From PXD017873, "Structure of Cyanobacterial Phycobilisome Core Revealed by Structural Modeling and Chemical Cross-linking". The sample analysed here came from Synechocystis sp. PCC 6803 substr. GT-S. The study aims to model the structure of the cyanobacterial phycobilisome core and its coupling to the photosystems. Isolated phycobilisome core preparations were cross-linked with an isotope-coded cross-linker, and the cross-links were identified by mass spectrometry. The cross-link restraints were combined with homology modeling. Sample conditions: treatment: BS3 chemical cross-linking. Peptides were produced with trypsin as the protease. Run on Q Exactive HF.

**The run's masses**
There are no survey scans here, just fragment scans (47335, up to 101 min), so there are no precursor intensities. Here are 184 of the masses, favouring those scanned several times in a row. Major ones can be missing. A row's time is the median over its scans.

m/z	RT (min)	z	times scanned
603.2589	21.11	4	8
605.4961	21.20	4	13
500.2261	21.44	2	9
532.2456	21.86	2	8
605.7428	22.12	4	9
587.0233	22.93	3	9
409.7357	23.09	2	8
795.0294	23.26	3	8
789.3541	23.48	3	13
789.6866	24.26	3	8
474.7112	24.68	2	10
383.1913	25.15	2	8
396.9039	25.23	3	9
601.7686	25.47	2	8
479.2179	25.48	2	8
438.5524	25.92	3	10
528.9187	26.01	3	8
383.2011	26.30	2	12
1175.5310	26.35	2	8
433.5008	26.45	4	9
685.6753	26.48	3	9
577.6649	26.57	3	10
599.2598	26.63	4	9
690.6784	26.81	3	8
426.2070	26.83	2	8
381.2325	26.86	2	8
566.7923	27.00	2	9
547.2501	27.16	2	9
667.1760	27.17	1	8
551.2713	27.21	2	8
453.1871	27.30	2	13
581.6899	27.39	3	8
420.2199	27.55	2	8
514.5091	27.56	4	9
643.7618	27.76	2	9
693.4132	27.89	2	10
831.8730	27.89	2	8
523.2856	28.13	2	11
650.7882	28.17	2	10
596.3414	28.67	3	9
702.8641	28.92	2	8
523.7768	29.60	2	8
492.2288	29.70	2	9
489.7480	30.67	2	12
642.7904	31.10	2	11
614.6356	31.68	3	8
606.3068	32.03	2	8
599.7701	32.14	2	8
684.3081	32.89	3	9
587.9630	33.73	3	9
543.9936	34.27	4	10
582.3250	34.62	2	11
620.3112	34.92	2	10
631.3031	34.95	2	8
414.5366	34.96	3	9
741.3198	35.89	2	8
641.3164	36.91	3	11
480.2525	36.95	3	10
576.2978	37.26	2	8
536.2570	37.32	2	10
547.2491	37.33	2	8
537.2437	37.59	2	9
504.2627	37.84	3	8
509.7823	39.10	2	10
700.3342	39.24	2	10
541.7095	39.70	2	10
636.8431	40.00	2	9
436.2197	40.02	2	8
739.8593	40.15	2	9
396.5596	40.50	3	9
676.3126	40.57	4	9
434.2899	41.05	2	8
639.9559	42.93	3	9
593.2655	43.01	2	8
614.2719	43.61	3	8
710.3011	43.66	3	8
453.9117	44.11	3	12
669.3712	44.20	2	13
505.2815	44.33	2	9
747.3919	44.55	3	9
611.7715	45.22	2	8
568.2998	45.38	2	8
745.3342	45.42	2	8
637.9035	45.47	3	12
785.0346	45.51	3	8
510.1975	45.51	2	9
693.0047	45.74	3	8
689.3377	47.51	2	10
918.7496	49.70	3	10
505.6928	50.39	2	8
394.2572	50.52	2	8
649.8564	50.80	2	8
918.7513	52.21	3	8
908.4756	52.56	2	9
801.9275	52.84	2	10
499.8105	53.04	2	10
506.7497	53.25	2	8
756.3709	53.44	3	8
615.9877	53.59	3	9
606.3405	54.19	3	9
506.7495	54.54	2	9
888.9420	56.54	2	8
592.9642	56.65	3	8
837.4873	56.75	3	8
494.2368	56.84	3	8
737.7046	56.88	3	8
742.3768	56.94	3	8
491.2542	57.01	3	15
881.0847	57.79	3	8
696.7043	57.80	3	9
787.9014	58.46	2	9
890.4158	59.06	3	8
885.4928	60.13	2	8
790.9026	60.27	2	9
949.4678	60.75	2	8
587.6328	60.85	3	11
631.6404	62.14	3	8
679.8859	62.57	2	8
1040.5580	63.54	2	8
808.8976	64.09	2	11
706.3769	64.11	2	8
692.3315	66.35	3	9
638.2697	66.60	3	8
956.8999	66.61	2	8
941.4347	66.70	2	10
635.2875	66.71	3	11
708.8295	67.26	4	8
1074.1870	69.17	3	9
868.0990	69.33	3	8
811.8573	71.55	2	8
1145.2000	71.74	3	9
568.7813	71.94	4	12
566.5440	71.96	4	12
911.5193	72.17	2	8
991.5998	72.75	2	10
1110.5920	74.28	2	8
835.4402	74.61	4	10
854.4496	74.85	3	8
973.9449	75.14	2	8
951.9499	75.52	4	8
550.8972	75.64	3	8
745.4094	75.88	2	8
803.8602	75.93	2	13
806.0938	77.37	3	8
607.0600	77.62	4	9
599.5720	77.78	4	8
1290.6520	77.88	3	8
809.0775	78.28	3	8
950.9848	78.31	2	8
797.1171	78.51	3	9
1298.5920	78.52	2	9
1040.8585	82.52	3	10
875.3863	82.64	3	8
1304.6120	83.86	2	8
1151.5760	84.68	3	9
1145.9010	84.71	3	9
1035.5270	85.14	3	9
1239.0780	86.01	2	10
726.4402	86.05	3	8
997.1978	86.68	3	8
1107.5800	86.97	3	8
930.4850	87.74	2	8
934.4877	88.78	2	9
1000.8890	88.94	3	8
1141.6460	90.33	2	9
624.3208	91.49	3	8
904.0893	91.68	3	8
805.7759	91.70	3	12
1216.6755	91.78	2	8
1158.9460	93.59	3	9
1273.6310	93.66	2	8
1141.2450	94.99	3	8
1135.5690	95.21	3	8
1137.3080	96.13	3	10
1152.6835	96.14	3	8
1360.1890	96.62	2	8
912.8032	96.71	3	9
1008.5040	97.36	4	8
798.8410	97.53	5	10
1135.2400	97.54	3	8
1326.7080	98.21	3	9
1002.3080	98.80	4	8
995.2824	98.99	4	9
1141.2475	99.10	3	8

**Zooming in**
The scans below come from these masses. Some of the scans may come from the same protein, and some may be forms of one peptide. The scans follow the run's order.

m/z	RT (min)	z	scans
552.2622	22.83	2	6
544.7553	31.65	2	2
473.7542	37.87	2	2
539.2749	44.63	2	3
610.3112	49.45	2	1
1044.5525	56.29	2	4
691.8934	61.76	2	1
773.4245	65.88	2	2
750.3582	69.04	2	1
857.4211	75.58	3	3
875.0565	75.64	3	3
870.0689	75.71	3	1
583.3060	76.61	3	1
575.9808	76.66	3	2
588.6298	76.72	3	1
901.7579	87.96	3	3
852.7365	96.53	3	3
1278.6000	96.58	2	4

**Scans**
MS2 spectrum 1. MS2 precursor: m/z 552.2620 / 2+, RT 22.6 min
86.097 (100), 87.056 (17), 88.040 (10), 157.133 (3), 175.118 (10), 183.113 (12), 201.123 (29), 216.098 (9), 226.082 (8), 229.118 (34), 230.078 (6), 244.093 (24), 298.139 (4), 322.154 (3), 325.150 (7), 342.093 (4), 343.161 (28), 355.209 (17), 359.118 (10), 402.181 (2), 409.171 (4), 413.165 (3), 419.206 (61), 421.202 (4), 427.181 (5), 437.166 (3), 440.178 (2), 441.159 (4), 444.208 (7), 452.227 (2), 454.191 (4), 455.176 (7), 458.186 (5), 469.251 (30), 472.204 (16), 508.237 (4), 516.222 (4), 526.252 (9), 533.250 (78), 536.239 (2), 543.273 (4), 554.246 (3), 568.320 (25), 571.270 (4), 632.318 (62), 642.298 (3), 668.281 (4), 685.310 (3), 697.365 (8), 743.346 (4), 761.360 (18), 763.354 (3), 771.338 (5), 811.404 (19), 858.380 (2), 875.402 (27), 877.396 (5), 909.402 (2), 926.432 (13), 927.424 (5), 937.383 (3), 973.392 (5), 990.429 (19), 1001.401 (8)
Leading candidate: LDNEVNPM(+15.99)R (prob. 99%)
Source protein: Glutamine synthetase (glnA, P77961)
Annotation: immonium L/I = 86.097 | y4 = 533.250 | y5 = 632.318 | y3 = 419.206 | b2 = 229.118 | y4-CH4SO = 469.251 | a2 = 201.123 | b3 = 343.161 | y7 = 875.402 | y5-CH4SO = 568.320 | internal-NE = 244.093 | y7-CH4SO = 811.404 | y8 = 990.429 | y6 = 761.360 | immonium N = 87.056 | y3-CH4SO = 355.209 | b4 = 472.204 | y8-CH4SO = 926.432 | y1 = 175.118 | immonium D = 88.040 | internal-DNE = 359.118 | internal-NE-CO = 216.098 | internal-NE-H2O = 226.082 | y6-CH4SO = 697.365 | a4 = 444.208 | b3-H2O = 325.150 | b4-NH3 = 455.176 | internal-DN = 230.078 | internal-DNEV = 458.186 | b5 = 571.270 | b4-H2O = 454.191 | a5 = 543.273 | y4-NH3 = 516.222 | y6-H2O = 743.346 | b6-NH3 = 668.281 | b5-NH3 = 554.246 | b6 = 685.310 | y2 = 322.154 | y3-NH3 = 402.181 | y7-NH3 = 858.380

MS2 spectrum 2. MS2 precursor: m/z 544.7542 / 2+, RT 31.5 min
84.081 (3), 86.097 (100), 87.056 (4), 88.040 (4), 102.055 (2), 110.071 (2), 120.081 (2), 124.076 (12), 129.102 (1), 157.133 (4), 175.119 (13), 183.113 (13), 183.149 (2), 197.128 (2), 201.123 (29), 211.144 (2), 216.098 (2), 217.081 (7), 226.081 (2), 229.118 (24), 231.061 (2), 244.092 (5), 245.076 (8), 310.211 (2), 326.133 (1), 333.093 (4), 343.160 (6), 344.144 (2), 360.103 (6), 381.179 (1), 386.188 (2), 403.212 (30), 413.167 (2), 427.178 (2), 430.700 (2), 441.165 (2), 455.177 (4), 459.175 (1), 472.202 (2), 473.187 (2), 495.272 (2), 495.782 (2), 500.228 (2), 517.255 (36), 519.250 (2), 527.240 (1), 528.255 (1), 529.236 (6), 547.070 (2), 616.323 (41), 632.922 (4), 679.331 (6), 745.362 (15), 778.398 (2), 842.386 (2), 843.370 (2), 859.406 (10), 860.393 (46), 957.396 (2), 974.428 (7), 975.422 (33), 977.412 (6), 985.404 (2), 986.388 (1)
Against scan 1, the neutral mass is about 15.02 Da lighter. The peaks in common include scan 1's b2 and y1. Shifted by that mass: scan 1's y7 to 860.393, y8 to 975.422.
Leading candidate: LDN(+0.98)EVNPMR (prob. 99%)
Source protein: Glutamine synthetase (glnA, P77961)
Annotation: immonium L/I = 86.097 | y7 = 860.393 | y5 = 616.323 | y4 = 517.255 | y8 = 975.422 | y3 = 403.212 | a2 = 201.123 | b2 = 229.118 | y6 = 745.362 | y1 = 175.119 | internal-N(+0.98)E = 245.076 | internal-N(+0.98)E-CO = 217.081 | internal-DN(+0.98)E = 360.103 | internal-EVN = 343.160 | immonium N = 87.056 | b4-H2O = 455.177 | immonium D = 88.040 | b4 = 473.187 | y4-NH3 = 500.228 | b3 = 344.144 | y7 2+ = 430.700 | y7-NH3 = 843.370 | y3-NH3 = 386.188 | internal-DN(+0.98) = 231.061 | y7-H2O = 842.386 | immonium E = 102.055 | internal-DN(+0.98)EV = 459.175 | b3-H2O = 326.133

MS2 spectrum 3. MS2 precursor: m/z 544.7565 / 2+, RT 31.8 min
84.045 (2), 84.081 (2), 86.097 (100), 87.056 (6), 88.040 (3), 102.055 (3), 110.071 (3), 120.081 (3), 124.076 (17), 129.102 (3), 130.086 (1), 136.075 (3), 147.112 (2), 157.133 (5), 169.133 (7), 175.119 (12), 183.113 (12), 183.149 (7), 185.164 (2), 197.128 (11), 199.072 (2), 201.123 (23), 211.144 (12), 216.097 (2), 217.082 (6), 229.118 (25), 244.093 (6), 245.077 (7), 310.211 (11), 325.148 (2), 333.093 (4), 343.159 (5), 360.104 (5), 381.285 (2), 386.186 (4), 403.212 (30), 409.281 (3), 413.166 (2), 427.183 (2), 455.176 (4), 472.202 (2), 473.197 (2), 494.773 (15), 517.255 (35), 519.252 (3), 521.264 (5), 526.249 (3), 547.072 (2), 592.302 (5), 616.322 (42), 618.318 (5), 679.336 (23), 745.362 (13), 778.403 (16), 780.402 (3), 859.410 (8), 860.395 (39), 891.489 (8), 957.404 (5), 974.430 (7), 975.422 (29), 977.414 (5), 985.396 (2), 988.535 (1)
Same precursor as scan 2 and at about the same time. Shared peaks include that scan's b2, y1, y3, y4, y5, y6, y7 and y8.
Leading candidate: LDN(+0.98)EVNPMR (prob. 90%); alternatively LDNEVNPMR via the M+1 peak (prob. 10%)
Source protein: Glutamine synthetase (glnA, P77961)
Annotation, assuming the first: immonium L/I = 86.097 | y5 = 616.322 | y7 = 860.395 | y4 = 517.255 | y3 = 403.212 | y8 = 975.422 | b2 = 229.118 | a2 = 201.123 | y6 = 745.362 | y1 = 175.119 | internal-N(+0.98)E = 245.077 | internal-N(+0.98)E-CO = 217.082 | immonium N = 87.056 | internal-EVN = 343.159 | internal-DN(+0.98)E = 360.104 | y8-H2O = 957.404 | y3-NH3 = 386.186 | b4-H2O = 455.176 | immonium D = 88.040 | immonium E = 102.055 | immonium E-H2O = 84.045 | internal-EVN-H2O = 325.148

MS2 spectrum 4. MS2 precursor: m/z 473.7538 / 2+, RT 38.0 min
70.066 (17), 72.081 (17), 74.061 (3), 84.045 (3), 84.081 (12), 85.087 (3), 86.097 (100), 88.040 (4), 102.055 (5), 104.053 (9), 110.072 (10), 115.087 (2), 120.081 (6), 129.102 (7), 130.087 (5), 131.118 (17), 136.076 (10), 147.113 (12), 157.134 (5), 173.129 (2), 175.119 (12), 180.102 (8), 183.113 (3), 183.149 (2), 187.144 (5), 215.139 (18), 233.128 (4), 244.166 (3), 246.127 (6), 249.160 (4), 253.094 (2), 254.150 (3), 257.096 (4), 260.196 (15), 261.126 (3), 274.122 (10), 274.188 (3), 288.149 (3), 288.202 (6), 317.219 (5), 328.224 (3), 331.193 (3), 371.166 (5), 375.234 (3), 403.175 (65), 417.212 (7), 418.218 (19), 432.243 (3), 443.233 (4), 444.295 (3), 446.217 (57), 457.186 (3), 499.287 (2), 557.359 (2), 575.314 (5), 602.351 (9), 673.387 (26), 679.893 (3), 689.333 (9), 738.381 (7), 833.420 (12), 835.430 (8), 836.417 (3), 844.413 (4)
Leading candidate: LC(+57.02)AGIDGIK (prob. 99%)
Source protein: Glutamine synthetase (glnA, P77961)
Annotation: immonium L/I = 86.097 | y7 = 673.387 | y2 = 260.196 | immonium K-NH3 = 84.081 | y8 = 833.420 | y1 = 147.113 | b2 = 274.122 | y6 = 602.351 | y1-H2O = 129.102 | y8 2+ = 417.212 | a2 = 246.127 | y3 = 317.219 | y1-NH3 = 130.087 | immonium D = 88.040 | y4 = 432.243

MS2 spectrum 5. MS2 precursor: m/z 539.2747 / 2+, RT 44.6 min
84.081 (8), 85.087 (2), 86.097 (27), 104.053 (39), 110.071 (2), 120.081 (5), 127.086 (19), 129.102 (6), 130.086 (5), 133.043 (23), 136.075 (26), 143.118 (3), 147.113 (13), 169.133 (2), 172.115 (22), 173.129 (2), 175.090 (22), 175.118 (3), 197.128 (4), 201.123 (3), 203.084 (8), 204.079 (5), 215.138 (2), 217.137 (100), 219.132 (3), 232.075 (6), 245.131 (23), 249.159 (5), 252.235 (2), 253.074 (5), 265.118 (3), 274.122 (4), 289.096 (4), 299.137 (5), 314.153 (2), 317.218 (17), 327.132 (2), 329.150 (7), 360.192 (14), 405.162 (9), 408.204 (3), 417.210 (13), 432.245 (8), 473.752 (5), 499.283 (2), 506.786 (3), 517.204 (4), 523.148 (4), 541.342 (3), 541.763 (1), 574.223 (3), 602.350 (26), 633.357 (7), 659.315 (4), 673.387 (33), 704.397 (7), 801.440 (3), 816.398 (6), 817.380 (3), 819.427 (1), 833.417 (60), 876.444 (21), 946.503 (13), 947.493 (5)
Against scan 4, this peptide measures about 131.04 Da heavier. Shared peaks include that scan's y1, y3, y4, y6, y7, y8 and y8 2+. Moved by the same mass: that scan's b2 to 405.162 (b3 here).
Leading candidate: MLC(+57.02)AGIDGIK (prob. 99%)
Source protein: Glutamine synthetase (glnA, P77961)
Annotation: a2 = 217.137 | y8 = 833.417 | immonium M = 104.053 | y7 = 673.387 | immonium L/I = 86.097 | y6 = 602.350 | b2 = 245.131 | immonium C(cam) = 133.043 | y3 = 317.218 | y1 = 147.113 | y8 2+ = 417.210 | y9 = 946.503 | b3 = 405.162 | y4 = 432.245 | immonium K-NH3 = 84.081 | y8-NH3 = 816.398 | y1-H2O = 129.102 | internal-C(+57.02)A = 232.075 | internal-C(+57.02)A-CO = 204.079 | y1-NH3 = 130.086 | y9 2+ = 473.752 | internal-C(+57.02)AG = 289.096 | internal-LC(+57.02) = 274.122 | y8-H2O 2+ = 408.204

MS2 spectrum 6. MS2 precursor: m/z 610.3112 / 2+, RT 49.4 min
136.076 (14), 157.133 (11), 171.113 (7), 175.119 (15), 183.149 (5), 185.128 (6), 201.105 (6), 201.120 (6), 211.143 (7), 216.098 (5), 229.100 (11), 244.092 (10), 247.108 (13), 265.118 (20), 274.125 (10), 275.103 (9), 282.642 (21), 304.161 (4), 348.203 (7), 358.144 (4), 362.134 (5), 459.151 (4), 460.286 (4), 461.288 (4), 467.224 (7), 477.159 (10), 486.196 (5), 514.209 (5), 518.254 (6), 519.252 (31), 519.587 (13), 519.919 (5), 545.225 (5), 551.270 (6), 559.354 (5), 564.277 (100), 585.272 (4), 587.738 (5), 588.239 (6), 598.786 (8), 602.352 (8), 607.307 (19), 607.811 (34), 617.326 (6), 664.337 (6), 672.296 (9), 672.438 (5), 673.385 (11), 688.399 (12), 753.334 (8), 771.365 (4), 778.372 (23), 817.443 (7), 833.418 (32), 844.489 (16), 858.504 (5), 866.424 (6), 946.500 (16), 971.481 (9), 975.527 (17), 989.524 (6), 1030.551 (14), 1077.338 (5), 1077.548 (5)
Against scan 5, the neutral mass is about 142.07 Da heavier. Recurring here: that scan's y6, y7, y8 and y9.
Leading candidate: AAMLC(+57.02)AGIDGIK (prob. 85%)
Source protein: Glutamine synthetase (glnA, P77961)
Annotation: y8 = 833.418 | y9 = 946.500 | y7 = 673.385 | b3 = 274.125 | y6 = 602.352 | y10 = 1077.548

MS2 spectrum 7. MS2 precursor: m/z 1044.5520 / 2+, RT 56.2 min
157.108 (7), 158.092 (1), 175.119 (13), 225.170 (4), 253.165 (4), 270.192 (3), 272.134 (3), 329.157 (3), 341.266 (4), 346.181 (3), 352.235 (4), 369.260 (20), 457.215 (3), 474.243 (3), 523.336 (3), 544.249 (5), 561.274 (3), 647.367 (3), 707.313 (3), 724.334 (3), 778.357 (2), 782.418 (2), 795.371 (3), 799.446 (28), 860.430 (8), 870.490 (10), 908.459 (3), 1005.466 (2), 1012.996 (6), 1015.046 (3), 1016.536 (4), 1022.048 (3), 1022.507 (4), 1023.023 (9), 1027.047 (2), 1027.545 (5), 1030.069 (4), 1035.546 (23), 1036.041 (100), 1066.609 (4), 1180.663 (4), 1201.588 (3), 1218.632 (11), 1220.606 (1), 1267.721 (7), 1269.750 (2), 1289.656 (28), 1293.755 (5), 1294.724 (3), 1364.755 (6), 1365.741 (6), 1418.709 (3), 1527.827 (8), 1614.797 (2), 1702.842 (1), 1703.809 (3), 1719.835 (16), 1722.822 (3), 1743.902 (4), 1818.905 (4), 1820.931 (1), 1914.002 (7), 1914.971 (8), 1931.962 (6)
Leading candidate: RLVPGFEAPVNLAYSQGNR (prob. 99%)
Source protein: Glutamine synthetase (glnA, P77961)
Annotation: parent-NH3 2+ = 1036.041 | b7 = 799.446 | y12 = 1289.656 | parent-H2O 2+ = 1035.546 | b3 = 369.260 | y16 = 1719.835 | y1 = 175.119 | y11 = 1218.632 | b8 = 870.490 | b14 = 1527.827 | y18-NH3 = 1914.971 | y16 2+ = 860.430 | b18 = 1914.002 | y1-H2O = 157.108 | b13 = 1364.755 | y18 = 1931.962 | b12 = 1293.755 | y5-NH3 = 544.249 | b11 = 1180.663 | b2-NH3 = 253.165 | y9 = 1022.507 | b10 = 1066.609 | y17 = 1818.905 | a3 = 341.266 | b3-NH3 = 352.235 | y7 = 795.371 | y6-NH3 = 707.313 | y3-NH3 = 329.157 | y5 = 561.274 | b2 = 270.192 | y4-NH3 = 457.215 | b5 = 523.336 | y11-NH3 = 1201.588 | y3 = 346.181 | y4 = 474.243 | y6 = 724.334 | y8 = 908.459 | y13 = 1418.709 | y2-NH3 = 272.134 | b12 2+ = 647.367 | y9-NH3 = 1005.466 | b7-NH3 = 782.418 | y7-NH3 = 778.357 | y1-NH3 = 158.092 | y16-NH3 = 1702.842

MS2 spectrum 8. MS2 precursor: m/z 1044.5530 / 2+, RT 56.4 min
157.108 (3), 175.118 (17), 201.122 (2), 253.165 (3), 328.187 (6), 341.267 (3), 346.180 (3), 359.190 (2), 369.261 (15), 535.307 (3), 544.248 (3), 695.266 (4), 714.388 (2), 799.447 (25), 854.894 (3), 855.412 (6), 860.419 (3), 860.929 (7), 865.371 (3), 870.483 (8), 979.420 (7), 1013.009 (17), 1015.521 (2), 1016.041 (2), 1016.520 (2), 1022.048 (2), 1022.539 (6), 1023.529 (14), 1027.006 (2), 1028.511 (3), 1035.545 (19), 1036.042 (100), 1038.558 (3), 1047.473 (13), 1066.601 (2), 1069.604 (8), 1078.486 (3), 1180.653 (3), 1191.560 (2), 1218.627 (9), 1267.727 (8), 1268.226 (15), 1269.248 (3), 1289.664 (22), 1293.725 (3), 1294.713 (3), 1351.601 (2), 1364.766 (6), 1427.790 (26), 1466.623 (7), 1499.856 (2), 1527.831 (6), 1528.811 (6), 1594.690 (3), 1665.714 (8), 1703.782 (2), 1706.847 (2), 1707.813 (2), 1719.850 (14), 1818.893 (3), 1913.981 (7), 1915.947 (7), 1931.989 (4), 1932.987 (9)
Same precursor as scan 7 and at about the same time. Recurring here: that scan's y1, y3, y11, y12, y16, y16 2+, y17 and y18.
Leading candidate: RLVPGFEAPVNLAYSQGNR (prob. 99%)
Source protein: Glutamine synthetase (glnA, P77961)
Annotation: parent-NH3 2+ = 1036.042 | b7 = 799.447 | y12 = 1289.664 | parent-H2O 2+ = 1035.545 | y1 = 175.118 | b3 = 369.261 | y16 = 1719.850 | y11 = 1218.627 | b8 = 870.483 | b18 = 1913.981 | b14 = 1527.831 | b13 = 1364.766 | y18 = 1931.989 | y16 2+ = 860.419 | a3 = 341.267 | y5-NH3 = 544.248 | b12 = 1293.725 | b11 = 1180.653 | b2-NH3 = 253.165 | y1-H2O = 157.108 | y3 = 346.180 | y17 = 1818.893 | b10 = 1066.601

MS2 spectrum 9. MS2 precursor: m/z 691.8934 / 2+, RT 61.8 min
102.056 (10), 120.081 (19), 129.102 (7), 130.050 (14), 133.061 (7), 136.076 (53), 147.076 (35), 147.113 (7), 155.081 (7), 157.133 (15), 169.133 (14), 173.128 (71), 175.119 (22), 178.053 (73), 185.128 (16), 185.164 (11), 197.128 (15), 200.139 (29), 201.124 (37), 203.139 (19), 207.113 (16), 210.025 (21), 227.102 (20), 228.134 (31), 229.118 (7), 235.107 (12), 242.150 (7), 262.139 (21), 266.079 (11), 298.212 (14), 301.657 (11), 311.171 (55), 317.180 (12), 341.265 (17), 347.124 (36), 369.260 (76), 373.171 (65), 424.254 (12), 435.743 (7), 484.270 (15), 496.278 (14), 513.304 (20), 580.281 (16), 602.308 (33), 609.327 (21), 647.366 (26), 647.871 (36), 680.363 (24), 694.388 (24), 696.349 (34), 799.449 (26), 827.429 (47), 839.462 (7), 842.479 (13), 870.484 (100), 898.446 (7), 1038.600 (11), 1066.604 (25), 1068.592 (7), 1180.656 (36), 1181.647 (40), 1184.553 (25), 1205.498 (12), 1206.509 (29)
Compared with scan 7, this peptide measures about 705.32 Da lighter. Recurring here: scan 7's b3, b7, b8, b10, b11 and b12 2+. Shifted by that mass: scan 7's y8 to 203.139 (y2 here), y11 to 513.304 (y5 here).
Leading candidate: RLVPGFEAPVNLA (prob. 99%)
Source protein: Glutamine synthetase (glnA, P77961)
Annotation: b8 = 870.484 | b3 = 369.260 | internal-PVN = 311.171 | b11 = 1180.656 | b12 2+ isotope = 647.871 | y7-NH3 = 696.349 | b7 = 799.449 | b12 2+ = 647.366 | b10 = 1066.604 | y5 = 513.304 | y2 = 203.139 | immonium F = 120.081 | a3 = 341.265 | y2-H2O = 185.128 | b9 2+ = 484.270 | y5-NH3 = 496.278 | y3 = 317.180 | internal-PVNL = 424.254 | immonium E = 102.056 | b8 2+ = 435.743

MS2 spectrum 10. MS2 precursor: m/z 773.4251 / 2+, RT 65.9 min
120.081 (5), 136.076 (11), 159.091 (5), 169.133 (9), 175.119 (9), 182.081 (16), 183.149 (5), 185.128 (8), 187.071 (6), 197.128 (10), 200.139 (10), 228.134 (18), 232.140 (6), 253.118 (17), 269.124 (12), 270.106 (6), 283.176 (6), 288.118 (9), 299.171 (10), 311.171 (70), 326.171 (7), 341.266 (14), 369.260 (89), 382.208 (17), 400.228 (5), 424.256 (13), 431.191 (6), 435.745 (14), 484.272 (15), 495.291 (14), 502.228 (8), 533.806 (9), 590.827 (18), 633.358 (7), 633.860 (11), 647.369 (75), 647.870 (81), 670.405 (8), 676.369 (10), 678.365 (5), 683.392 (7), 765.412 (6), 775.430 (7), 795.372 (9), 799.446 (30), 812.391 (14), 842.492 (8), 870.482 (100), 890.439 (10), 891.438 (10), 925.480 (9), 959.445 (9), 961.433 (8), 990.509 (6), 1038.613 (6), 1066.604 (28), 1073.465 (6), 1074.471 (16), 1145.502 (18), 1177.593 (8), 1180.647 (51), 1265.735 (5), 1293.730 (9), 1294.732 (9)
Relative to scan 9, this peptide measures about 163.06 Da heavier. Shared peaks include scan 9's b3, b7, b8, b8 2+, b9 2+, b10, b11 and b12 2+. Moved by the same mass: that scan's y5 to 676.369 (y6 here).
Leading candidate: RLVPGFEAPVNLAY (prob. 99%)
Source protein: Glutamine synthetase (glnA, P77961)
Annotation: b8 = 870.482 | b3 = 369.260 | b12 2+ isotope = 647.870 | b12 2+ = 647.369 | internal-PVN = 311.171 | b11 = 1180.647 | b7 = 799.446 | b10 = 1066.604 | b11 2+ = 590.827 | internal-NL = 228.134 | internal-APVN = 382.208 | y2 = 253.118 | y1 = 182.081 | b9 2+ = 484.272 | a3 = 341.266 | b8 2+ = 435.745 | internal-PVNLA = 495.291 | internal-PVNL = 424.256 | immonium Y = 136.076 | internal-NLA = 299.171 | y6 = 676.369 | internal-VP = 197.128 | internal-NL-CO = 200.139 | b12 isotope = 1294.732 | b12 = 1293.730 | b10 2+ = 533.806 | internal-VP-CO = 169.133 | internal-LA = 185.128 | internal-PGFEA = 502.228 | y11 = 1177.593 | b6 = 670.405 | a8 = 842.492 | internal-PGFE = 431.191 | a10 = 1038.613 | immonium F = 120.081 | a12 = 1265.735 | b7 2+ = 400.228

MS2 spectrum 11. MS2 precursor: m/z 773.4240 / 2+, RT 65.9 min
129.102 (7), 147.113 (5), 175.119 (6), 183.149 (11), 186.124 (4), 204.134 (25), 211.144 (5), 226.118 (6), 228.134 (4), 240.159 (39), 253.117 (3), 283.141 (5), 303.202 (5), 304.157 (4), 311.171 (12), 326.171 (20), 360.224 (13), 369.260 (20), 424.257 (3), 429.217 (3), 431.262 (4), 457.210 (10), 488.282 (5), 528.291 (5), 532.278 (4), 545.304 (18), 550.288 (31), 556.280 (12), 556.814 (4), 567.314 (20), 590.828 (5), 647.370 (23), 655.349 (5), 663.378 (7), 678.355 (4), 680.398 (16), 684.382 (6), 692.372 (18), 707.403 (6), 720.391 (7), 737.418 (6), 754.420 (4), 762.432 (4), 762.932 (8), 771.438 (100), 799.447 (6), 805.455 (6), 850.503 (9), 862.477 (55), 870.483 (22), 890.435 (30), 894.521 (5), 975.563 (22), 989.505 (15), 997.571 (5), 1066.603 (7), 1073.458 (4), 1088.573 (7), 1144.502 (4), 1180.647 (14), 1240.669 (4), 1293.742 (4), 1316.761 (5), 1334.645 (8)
The same precursor as scan 10 and at about the same time. Recurring here: scan 10's b7, b8, b10, b11, b11 2+, b12, b12 2+ and y2.
Leading candidate: RLVPGFEAPVNLAY (prob. 70%)
Source protein: Glutamine synthetase (glnA, P77961), if the peptide is right
Annotation: b12 2+ = 647.370 | b8 = 870.483 | b3 = 369.260 | b11 = 1180.647 | b10 = 1066.603 | b7 = 799.447 | b11 2+ = 590.828 | b12 = 1293.742 | y2 = 253.117

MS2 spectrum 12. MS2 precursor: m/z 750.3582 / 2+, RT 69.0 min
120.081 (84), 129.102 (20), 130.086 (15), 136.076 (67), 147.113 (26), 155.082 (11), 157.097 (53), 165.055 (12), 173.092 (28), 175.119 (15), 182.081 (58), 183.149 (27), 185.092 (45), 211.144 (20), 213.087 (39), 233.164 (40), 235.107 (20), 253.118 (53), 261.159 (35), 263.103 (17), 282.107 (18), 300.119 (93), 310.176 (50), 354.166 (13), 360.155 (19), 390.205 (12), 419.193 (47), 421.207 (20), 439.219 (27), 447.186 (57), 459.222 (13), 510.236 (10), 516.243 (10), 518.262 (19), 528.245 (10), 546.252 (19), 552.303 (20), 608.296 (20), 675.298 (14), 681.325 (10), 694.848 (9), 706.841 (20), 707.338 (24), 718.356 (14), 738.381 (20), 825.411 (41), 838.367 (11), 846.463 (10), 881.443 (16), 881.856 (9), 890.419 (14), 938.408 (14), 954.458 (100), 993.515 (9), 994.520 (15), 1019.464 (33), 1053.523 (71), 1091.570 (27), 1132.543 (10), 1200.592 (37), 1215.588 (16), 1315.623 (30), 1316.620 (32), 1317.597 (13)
Leading candidate: SPDFVESWIEYK (prob. 99%)
Source protein: Glutamine synthetase (glnA, P77961)
Annotation: y7 = 954.458 | b3 = 300.119 | immonium F = 120.081 | y8 = 1053.523 | immonium Y = 136.076 | b4 = 447.186 | a2 = 157.097 | y2 = 310.176 | a4 = 419.193 | b2 = 185.092 | y6 = 825.411 | internal-PD = 213.087 | y9 = 1200.592 | y10 isotope = 1316.620 | y10 = 1315.623 | y3 = 439.219 | y1 = 147.113 | y11 2+ isotope = 707.338 | internal-DF-CO = 235.107 | y5 = 738.381 | y11 2+ = 706.841 | y1-H2O = 129.102 | y3-H2O = 421.207 | y4 = 552.303 | y8-H2O 2+ = 518.262 | b5 = 546.252 | internal-PDF = 360.155 | b3-H2O = 282.107 | internal-DF = 263.103 | y1-NH3 = 130.086 | b6 = 675.298 | internal-PDFV = 459.222 | b5-H2O = 528.245 | internal-ESWI = 516.243

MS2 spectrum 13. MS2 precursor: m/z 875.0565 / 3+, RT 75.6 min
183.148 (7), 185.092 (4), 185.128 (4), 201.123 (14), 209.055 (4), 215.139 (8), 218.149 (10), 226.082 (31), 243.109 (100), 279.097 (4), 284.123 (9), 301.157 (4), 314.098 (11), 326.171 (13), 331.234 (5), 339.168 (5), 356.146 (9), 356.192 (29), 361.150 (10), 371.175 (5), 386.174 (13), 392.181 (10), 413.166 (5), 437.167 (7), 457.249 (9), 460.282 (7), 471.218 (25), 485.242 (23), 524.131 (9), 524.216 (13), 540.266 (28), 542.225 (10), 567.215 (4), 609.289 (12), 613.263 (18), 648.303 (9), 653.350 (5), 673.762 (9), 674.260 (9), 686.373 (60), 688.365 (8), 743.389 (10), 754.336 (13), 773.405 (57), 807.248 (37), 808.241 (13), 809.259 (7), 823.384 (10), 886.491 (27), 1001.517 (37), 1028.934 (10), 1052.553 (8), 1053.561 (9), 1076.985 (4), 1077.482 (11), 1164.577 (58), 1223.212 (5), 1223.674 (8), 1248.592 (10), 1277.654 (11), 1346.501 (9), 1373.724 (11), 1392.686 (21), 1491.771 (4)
Leading candidate: NQIDPGEPLDVDIYDLSPEELAK with an iron(III) ion in place of three protons (+52.911 Da); the site is not settled (prob. 90%)
Source protein: Glutamine synthetase (glnA, P77961)
Annotation: b2 = 243.109 | y6 = 686.373 | y10 = 1164.577 | y7 = 773.405 | y9 = 1001.517 | b2-NH3 = 226.082 | b3 = 356.192 | internal-PEELA = 540.266 | y8 = 886.491 | b4 = 471.218 | y12 = 1392.686 | y2-NH3 = 201.123 | b7 = 754.336 | internal-IDP = 326.171 | y11 = 1277.654 | y19 2+ isotope = 1077.482 | y2 = 218.149 | internal-DIY = 392.181 | internal-PGE = 284.123 | b12 = 1346.501 | internal-PEE = 356.146 | y4 = 460.282 | b3-NH3 = 339.168 | y3 = 331.234 | y13 = 1491.771 | y19 2+ = 1076.985 | internal-SP = 185.092 | internal-YD = 279.097 | internal-LA = 185.128

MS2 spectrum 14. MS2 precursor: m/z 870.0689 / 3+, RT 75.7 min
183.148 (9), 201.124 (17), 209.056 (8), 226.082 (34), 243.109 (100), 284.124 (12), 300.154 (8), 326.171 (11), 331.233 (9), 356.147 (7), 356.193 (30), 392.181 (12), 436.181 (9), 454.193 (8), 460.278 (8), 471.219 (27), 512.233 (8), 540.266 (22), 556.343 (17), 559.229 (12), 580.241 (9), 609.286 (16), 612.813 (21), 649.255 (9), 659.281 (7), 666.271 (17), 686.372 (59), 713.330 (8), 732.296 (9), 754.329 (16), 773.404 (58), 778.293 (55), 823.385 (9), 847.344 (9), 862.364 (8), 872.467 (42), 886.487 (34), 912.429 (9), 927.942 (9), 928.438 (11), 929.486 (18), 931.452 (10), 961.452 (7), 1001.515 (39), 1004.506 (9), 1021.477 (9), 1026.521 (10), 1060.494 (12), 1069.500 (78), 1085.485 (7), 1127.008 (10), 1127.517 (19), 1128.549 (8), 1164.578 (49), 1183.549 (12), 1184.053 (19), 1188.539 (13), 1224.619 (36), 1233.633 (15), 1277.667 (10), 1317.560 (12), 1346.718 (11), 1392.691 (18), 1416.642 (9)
Against scan 13, the neutral mass is about 14.96 Da lighter. Recurring here: that scan's y4, y6, y7, y8, y9, y10, y11 and y12. Moved by the same mass, divided by the ion's charge: that scan's y19 2+ to 1069.500.
Leading candidate: NQIDPGEPLDVDIYDLSPEELAK plus a calcium ion in place of two protons (+37.947 Da), site not determined (prob. 90%)
Source protein: Glutamine synthetase (glnA, P77961)
Annotation: b2 = 243.109 | y19 2+ = 1069.500 | y6 = 686.372 | y7 = 773.404 | y10 = 1164.578 | y9 = 1001.515 | b2-NH3 = 226.082 | y8 = 886.487 | b3 = 356.193 | b4 = 471.219 | internal-PEELA = 540.266 | y21 2+ isotope = 1184.053 | y20 2+ isotope = 1127.517 | y12 = 1392.691 | y2-NH3 = 201.124 | b7 = 754.329 | internal-PGE = 284.124 | internal-DIY = 392.181 | y21 2+ = 1183.549 | y19-H2O 2+ = 1060.494 | y16 2+ isotope = 928.438 | internal-IDP = 326.171 | y11 = 1277.667 | y20 2+ = 1127.008 | y3 = 331.233 | y16 2+ = 927.942 | y4 = 460.278 | b4-NH3 = 454.193 | internal-PEE = 356.147

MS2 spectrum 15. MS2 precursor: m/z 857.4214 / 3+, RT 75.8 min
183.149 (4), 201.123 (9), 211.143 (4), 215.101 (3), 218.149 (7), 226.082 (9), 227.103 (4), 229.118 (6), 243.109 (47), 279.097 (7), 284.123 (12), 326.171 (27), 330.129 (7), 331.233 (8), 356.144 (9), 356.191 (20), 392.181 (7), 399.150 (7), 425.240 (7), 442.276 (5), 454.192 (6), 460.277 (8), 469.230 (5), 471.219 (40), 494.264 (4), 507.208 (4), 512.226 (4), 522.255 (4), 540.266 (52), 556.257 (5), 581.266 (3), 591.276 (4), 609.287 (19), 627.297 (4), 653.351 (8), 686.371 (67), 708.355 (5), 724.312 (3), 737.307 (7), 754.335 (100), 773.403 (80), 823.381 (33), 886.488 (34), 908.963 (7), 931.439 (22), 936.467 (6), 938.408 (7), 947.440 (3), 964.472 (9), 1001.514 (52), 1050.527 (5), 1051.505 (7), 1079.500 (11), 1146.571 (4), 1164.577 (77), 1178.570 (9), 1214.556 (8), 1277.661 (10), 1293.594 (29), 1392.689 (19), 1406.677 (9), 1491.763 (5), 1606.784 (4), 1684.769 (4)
Compared with scan 14, the neutral mass is about 37.94 Da lighter. The peaks in common include scan 14's y4, y6, y7, y8, y9, y10, y11 and y12. Shifted by that mass, divided by the ion's charge: that scan's y16 2+ to 908.963, y19 2+ to 1050.527.
Leading candidate: NQIDPGEPLDVDIYDLSPEELAK (prob. 99%)
Source protein: Glutamine synthetase (glnA, P77961)
Annotation: b7 = 754.335 | y7 = 773.403 | y10 = 1164.577 | y6 = 686.371 | y9 = 1001.514 | internal-PLDVD = 540.266 | b2 = 243.109 | b4 = 471.219 | y8 = 886.488 | b12 = 1293.594 | internal-IDP = 326.171 | b3 = 356.191 | internal-PGEPLD = 609.287 | y12 = 1392.689 | internal-PGE = 284.123 | b10 = 1079.500 | y11 = 1277.661 | b2-NH3 = 226.082 | internal-PEE = 356.144 | b13 = 1406.677 | y2-NH3 = 201.123 | b9 = 964.472 | b11 = 1178.570 | y4 = 460.277 | internal-PLDVDI = 653.351 | y3 = 331.233 | a10 = 1051.505 | internal-DPGE = 399.150 | b7-NH3 = 737.307 | internal-YD = 279.097 | y16 2+ = 908.963 | internal-PLDV = 425.240 | y2 = 218.149 | internal-DIY = 392.181 | internal-DVD = 330.129 | b4-NH3 = 454.192 | internal-ID = 229.118 | y19 2+ = 1050.527 | internal-PEEL = 469.230 | y13 = 1491.763 | internal-PL-CO = 183.149 | y14 = 1606.784 | internal-PGEPL = 494.264 | b15 = 1684.769 | internal-DIYD = 507.208 | internal-PL = 211.143 | internal-EP = 227.103 | y10-H2O = 1146.571 | internal-DV = 215.101 | b9-NH3 = 947.440

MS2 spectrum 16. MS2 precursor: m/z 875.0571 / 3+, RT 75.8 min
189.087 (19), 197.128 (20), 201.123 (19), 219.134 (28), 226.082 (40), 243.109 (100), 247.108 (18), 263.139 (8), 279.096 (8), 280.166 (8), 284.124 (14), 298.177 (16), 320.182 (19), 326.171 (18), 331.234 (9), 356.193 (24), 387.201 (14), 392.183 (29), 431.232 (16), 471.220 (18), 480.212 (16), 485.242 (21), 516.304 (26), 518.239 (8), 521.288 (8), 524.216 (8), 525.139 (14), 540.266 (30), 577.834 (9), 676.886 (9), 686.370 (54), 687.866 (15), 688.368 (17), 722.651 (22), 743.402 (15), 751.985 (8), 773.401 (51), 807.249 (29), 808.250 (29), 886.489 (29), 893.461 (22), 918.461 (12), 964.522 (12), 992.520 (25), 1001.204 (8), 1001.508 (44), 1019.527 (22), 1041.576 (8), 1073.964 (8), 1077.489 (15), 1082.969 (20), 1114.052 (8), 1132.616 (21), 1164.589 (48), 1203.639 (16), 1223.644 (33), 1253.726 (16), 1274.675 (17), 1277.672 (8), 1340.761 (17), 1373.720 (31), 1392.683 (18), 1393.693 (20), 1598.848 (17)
Same precursor as scan 13 and at about the same time. A modification may sit on another residue here, which would move the fragments between the two sites. Shared peaks include that scan's y3, y6, y7, y8, y9, y10, y11 and y12.
Leading candidate: NQIDPGEPLDVDIYDLSPEELAK plus an iron(III) ion in place of three protons (+52.911 Da), site not determined (prob. 90%)
Source protein: Glutamine synthetase (glnA, P77961)
Annotation: b2 = 243.109 | y6 = 686.370 | y7 = 773.401 | y10 = 1164.589 | y9 = 1001.508 | b2-NH3 = 226.082 | internal-PLDVD = 540.266 | b7 isotope = 808.250 | internal-DIY = 392.183 | y8 = 886.489 | b7 = 807.249 | b3 = 356.193 | y12 isotope = 1393.693 | y2-NH3 = 201.123 | internal-PLD = 326.171 | y12 = 1392.683 | internal-LSP = 298.177 | internal-PGE = 284.124 | y7 2+ = 387.201 | y3 = 331.234 | internal-LSP-H2O = 280.166 | y11 = 1277.672

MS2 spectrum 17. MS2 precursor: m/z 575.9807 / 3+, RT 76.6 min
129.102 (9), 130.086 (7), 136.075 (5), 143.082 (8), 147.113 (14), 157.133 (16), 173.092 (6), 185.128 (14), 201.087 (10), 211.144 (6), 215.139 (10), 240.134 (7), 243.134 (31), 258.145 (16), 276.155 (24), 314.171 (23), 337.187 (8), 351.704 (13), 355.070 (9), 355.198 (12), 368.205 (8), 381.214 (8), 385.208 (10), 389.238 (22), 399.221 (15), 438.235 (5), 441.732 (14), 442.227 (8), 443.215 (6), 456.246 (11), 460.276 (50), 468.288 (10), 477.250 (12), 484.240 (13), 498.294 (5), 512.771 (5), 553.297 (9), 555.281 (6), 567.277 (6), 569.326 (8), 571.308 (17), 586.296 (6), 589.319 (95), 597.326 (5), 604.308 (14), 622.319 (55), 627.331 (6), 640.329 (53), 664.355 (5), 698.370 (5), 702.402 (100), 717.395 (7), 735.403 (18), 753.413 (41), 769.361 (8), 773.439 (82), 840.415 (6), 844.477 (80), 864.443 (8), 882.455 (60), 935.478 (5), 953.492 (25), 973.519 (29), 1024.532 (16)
Leading candidate: IPSTPGSLEAALEALEK (prob. 70%); alternatively PISTPGSLEAALEALEK (prob. 30%)
Source protein: Glutamine synthetase (glnA, P77961), if the peptide is right
Annotation, assuming the first: y6 = 702.402 | y5 = 589.319 | y7 = 773.439 | y8 = 844.477 | b9 = 882.455 | b7-H2O = 622.319 | b7 = 640.329 | y4 = 460.276 | b8 = 753.413 | internal-LE = 243.134 | y9 = 973.519 | b10 = 953.492 | y2 = 276.155 | internal-LEA = 314.171 | y3 = 389.238 | b8-H2O = 735.403 | y5-H2O = 571.308 | y2-H2O = 258.145 | internal-AL-CO = 157.133 | b11 = 1024.532 | b4 = 399.221 | internal-AL = 185.128 | y1 = 147.113 | internal-PGSLE = 484.240 | y6 2+ = 351.704 | internal-PGSL = 355.198 | internal-EA = 201.087 | internal-LE-CO = 215.139 | internal-LEAA = 385.208 | b6 = 553.297 | y1-H2O = 129.102 | b9-H2O = 864.443 | internal-AA = 143.082 | b4-H2O = 381.214 | y1-NH3 = 130.086 | b2 = 211.144 | internal-EALE = 443.215 | internal-EA-CO = 173.092 | b10-H2O = 935.478 | y13 2+ = 664.355

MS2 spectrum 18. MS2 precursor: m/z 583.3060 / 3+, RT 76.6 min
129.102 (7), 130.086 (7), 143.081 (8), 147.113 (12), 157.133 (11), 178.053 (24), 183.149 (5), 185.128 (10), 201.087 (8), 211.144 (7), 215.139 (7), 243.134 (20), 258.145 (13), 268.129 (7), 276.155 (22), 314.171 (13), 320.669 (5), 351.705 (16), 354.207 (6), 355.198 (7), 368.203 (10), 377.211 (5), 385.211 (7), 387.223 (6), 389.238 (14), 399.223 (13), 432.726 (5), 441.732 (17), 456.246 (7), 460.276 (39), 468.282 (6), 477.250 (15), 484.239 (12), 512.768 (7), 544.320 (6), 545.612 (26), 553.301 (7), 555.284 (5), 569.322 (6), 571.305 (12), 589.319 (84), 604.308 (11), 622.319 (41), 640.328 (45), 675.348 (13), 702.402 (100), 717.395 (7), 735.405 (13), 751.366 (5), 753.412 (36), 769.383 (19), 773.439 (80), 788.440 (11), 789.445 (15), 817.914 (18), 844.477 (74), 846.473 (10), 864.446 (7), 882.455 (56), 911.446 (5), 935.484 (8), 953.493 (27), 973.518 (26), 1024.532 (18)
Leading candidate: unassigned

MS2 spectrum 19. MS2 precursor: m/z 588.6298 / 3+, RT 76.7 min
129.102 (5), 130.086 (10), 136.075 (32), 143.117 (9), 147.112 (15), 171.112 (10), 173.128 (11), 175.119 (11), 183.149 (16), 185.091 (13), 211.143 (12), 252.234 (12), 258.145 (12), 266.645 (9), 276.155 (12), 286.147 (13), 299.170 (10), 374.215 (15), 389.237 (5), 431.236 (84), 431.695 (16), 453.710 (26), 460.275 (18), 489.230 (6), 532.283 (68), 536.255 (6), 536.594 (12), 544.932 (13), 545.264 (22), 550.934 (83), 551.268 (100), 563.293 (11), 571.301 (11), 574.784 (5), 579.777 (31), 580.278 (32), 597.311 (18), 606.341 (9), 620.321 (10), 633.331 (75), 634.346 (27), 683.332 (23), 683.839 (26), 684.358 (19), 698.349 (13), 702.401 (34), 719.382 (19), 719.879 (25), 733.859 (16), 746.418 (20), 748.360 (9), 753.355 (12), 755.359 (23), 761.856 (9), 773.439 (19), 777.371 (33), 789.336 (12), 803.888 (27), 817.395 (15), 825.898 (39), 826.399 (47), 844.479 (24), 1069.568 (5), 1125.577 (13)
Leading candidate: IPSTPGSLEAALEALEK + a calcium ion in place of two protons (+37.947 Da) (site open) (prob. 90%)
Source protein: Glutamine synthetase (glnA, P77961)
Annotation: y16 3+ isotope = 551.268 | y16 3+ = 550.934 | y16 2+ isotope = 826.399 | y16 2+ = 825.898 | y6 = 702.401 | y15 2+ = 777.371 | y13 2+ isotope = 683.839 | y8 = 844.479 | y13 2+ = 683.332 | y7 = 773.439 | y4 = 460.275 | y14 2+ = 733.859 | a2 = 183.149 | y1 = 147.112 | b2 = 211.143 | y2 = 276.155 | y2-H2O = 258.145 | y1-NH3 = 130.086 | y1-H2O = 129.102 | y3 = 389.237

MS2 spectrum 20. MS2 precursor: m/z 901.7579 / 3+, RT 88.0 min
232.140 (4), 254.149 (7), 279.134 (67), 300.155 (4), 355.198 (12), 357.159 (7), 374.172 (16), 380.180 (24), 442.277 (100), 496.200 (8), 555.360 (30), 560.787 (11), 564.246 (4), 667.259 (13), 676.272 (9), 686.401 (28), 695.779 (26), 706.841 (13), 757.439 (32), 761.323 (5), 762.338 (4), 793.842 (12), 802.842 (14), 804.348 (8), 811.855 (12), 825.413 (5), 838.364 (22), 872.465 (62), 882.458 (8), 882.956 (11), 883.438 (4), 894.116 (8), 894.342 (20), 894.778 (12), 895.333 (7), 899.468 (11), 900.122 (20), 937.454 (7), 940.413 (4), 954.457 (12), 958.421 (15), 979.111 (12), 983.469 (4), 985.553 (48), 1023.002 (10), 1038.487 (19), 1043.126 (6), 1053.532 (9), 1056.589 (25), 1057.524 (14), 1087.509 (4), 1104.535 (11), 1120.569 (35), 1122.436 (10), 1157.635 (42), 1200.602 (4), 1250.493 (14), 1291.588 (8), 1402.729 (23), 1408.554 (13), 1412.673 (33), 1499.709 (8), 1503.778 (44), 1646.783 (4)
Relative to scan 12, the neutral mass is about 1203.55 Da heavier. Recurring here: scan 12's y6, y7, y8, y9 and y11 2+.
Leading candidate: DHEFLTGTGVFSPDFVESWIEYK (prob. 90%)
Source protein: Glutamine synthetase (glnA, P77961)
Annotation: y11 = 1412.673 | b9 = 958.421 | y11 2+ = 706.841 | y7 = 954.457 | y8 = 1053.532 | y12 = 1499.709 | b12 = 1291.588 | y6 = 825.413 | y13 = 1646.783 | y9 = 1200.602 | b9-H2O = 940.413

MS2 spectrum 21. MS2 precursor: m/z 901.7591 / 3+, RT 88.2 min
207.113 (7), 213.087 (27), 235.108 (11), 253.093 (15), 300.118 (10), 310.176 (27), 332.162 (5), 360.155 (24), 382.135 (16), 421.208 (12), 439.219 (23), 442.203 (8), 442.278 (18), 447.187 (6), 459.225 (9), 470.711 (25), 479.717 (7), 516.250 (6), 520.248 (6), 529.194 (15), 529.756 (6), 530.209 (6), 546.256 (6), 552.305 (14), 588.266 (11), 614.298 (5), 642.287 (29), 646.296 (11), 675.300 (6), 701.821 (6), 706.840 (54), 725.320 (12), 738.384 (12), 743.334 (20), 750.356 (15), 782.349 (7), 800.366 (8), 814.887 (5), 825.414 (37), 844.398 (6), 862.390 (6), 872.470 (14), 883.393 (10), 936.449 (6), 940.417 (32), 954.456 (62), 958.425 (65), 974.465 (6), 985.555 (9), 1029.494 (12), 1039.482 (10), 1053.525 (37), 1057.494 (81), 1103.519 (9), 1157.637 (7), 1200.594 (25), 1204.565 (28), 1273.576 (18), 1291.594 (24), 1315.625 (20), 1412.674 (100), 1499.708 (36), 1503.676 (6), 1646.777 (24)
The same precursor as scan 20 and at about the same time. Recurring here: that scan's y6, y7, y8, y9, y11, y11 2+, y12 and y13.
Leading candidate: DHEFLTGTGVFSPDFVESWIEYK (prob. 99%)
Source protein: Glutamine synthetase (glnA, P77961)
Annotation: y11 = 1412.674 | b10 = 1057.494 | b9 = 958.425 | y7 = 954.456 | y11 2+ = 706.840 | y6 = 825.414 | y8 = 1053.525 | y12 = 1499.708 | b9-H2O = 940.417 | b5 = 642.287 | b11 = 1204.565 | y2 = 310.176 | internal-PD = 213.087 | b9-H2O 2+ = 470.711 | y9 = 1200.594 | internal-PDF = 360.155 | b12 = 1291.594 | y13 = 1646.777 | y3 = 439.219 | y10 = 1315.625 | b6 = 743.334 | b12-H2O = 1273.576 | b3 = 382.135 | b2 = 253.093 | y12 2+ = 750.356 | y4 = 552.305 | a10 = 1029.494 | y5 = 738.384 | b6-H2O = 725.320 | y3-H2O = 421.208 | b12 2+ = 646.296 | internal-PDFVE = 588.266 | internal-FS = 235.108 | b8-H2O = 883.393 | b10-H2O = 1039.482 | internal-SPD = 300.118 | internal-PDFV = 459.225 | b8-H2O 2+ = 442.203 | b9 2+ = 479.717 | b7-H2O = 782.349 | internal-FS-CO = 207.113 | b14 = 1503.676 | internal-PDFVES = 675.300 | internal-FSPD = 447.187 | y7-H2O = 936.449 | b10-H2O 2+ = 520.248 | a5 = 614.298 | internal-FSP = 332.162 | y13-H2O 2+ = 814.887

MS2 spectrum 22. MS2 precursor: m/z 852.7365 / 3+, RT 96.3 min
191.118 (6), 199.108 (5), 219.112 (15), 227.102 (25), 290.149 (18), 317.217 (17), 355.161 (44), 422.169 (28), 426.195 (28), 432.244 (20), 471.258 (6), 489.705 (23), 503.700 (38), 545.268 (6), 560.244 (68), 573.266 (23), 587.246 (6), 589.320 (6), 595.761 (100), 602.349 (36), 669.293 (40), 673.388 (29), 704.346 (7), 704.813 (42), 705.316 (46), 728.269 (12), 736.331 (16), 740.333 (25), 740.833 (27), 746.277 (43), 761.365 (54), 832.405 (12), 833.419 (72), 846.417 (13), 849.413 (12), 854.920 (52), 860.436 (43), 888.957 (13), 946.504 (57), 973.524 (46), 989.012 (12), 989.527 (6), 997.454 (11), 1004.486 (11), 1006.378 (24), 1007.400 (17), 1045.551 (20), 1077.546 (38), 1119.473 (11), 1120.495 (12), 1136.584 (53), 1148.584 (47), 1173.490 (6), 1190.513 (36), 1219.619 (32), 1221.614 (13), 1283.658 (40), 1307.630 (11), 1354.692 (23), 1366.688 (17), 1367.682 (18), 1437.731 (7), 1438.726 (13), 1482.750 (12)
Compared with scan 6, the neutral mass is about 1336.58 Da heavier. Recurring here: that scan's y6, y7, y8, y9 and y10.
Leading candidate: C(+57.02)PDATSNPYLAFAAMLC(+57.02)AGIDGIK (prob. 95%); alternatively PC(+57.02)DATSNPYLAFAAMLC(+57.02)AGIDGIK (prob. 5%)
Source protein: Glutamine synthetase (glnA, P77961)
Annotation, assuming the first: y8 = 833.419 | y9 = 946.504 | y11 = 1148.584 | b7 = 746.277 | y10 = 1077.546 | b11 = 1190.513 | y6 = 602.349 | y12 = 1219.619 | y7 = 673.388 | y4 = 432.244 | internal-AFA = 290.149 | y13 isotope = 1367.682 | y13 = 1366.688 | y3 = 317.217 | b7-H2O = 728.269 | b10 = 1119.473 | y14 = 1437.731 | b11-NH3 = 1173.490

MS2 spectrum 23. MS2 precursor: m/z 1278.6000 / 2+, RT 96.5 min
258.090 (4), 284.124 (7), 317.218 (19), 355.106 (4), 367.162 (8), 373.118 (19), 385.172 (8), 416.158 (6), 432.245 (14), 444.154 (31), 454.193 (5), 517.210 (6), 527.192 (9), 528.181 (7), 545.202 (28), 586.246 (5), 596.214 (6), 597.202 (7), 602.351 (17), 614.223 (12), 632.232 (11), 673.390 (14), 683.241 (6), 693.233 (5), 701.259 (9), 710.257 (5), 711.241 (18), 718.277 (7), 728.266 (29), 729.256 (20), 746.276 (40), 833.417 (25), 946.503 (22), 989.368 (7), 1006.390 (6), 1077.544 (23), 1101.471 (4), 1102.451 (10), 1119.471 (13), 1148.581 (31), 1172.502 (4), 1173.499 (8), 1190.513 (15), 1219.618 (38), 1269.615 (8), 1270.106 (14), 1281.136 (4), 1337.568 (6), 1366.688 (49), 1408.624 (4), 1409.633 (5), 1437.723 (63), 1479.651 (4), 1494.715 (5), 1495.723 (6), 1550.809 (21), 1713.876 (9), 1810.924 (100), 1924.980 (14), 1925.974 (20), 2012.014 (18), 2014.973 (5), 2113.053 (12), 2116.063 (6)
The same neutral mass as scan 22, in a different charge state and at about the same time. Shared peaks include that scan's y7, y8, y9, y10, y11, y12, y13 and y14.
Leading candidate: C(+57.02)PDATSNPYLAFAAMLC(+57.02)AGIDGIK (prob. 99%)
Source protein: Glutamine synthetase (glnA, P77961)
Annotation: y17 = 1810.924 | y14 = 1437.723 | y13 = 1366.688 | b7 = 746.276 | y12 = 1219.618 | b4 = 444.154 | y11 = 1148.581 | b7-H2O = 728.266 | b5 = 545.202 | y8 = 833.417 | y10 = 1077.544 | y9 = 946.503 | y15 = 1550.809 | y18 isotope = 1925.974 | b7-NH3 = 729.256 | b3 = 373.118 | y3 = 317.218 | y19 = 2012.014 | y6 = 602.351 | b11 = 1190.513 | y18 = 1924.980 | y4 = 432.245 | y7 = 673.390 | b10 = 1119.471 | y20 = 2113.053 | b6-H2O = 614.223 | b6 = 632.232 | b10-NH3 = 1102.451 | y16 = 1713.876 | b5-H2O = 527.192 | b11-NH3 = 1173.499 | internal-PDAT = 385.172 | internal-PDA = 284.124 | b9-NH3 = 989.368 | a5 = 517.210 | a4 = 416.158 | b9 = 1006.390 | b12 = 1337.568 | b13 isotope = 1409.633 | internal-PDATSN = 586.246 | b14 = 1479.651 | b13 = 1408.624 | b10-H2O = 1101.471 | b3-H2O = 355.106 | b2 = 258.090 | b11-H2O = 1172.502

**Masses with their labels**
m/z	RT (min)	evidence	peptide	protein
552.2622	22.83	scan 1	LDNEVNPM(+15.99)R	glnA
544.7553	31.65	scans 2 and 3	LDN(+0.98)EVNPMR	glnA
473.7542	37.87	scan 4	LC(+57.02)AGIDGIK	glnA
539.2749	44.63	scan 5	MLC(+57.02)AGIDGIK	glnA
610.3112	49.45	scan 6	AAMLC(+57.02)AGIDGIK	glnA
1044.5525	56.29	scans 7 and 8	RLVPGFEAPVNLAYSQGNR	glnA
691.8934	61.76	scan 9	RLVPGFEAPVNLA	glnA
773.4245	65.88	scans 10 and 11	RLVPGFEAPVNLAY	glnA
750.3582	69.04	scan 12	SPDFVESWIEYK	glnA
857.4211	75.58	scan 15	NQIDPGEPLDVDIYDLSPEELAK	glnA
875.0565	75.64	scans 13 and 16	NQIDPGEPLDVDIYDLSPEELAK with an iron(III) ion in place of three protons (+52.911 Da); the site is not settled	glnA
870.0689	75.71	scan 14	NQIDPGEPLDVDIYDLSPEELAK + a calcium ion in place of two protons (+37.947 Da) (site open)	glnA
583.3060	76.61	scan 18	unlabelled	-
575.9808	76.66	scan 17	IPSTPGSLEAALEALEK (uncertain)	glnA, if the peptide is right
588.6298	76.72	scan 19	IPSTPGSLEAALEALEK with a calcium ion in place of two protons (+37.947 Da); the site is not settled	glnA
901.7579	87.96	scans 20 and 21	DHEFLTGTGVFSPDFVESWIEYK	glnA
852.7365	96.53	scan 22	C(+57.02)PDATSNPYLAFAAMLC(+57.02)AGIDGIK	glnA
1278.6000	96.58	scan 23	C(+57.02)PDATSNPYLAFAAMLC(+57.02)AGIDGIK	glnA

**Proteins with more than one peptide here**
- Scans 1, 2, 3, 4, 5, 6, 7, 8, 9, 10, 12, 13, 14, 15, 16, 19, 20, 21, 22 and 23: 12 peptides of Glutamine synthetase (glnA, P77961). These scans cover residues 324-342 and 364-459 of its 473 residues. Scans 11 and 17 may belong here too.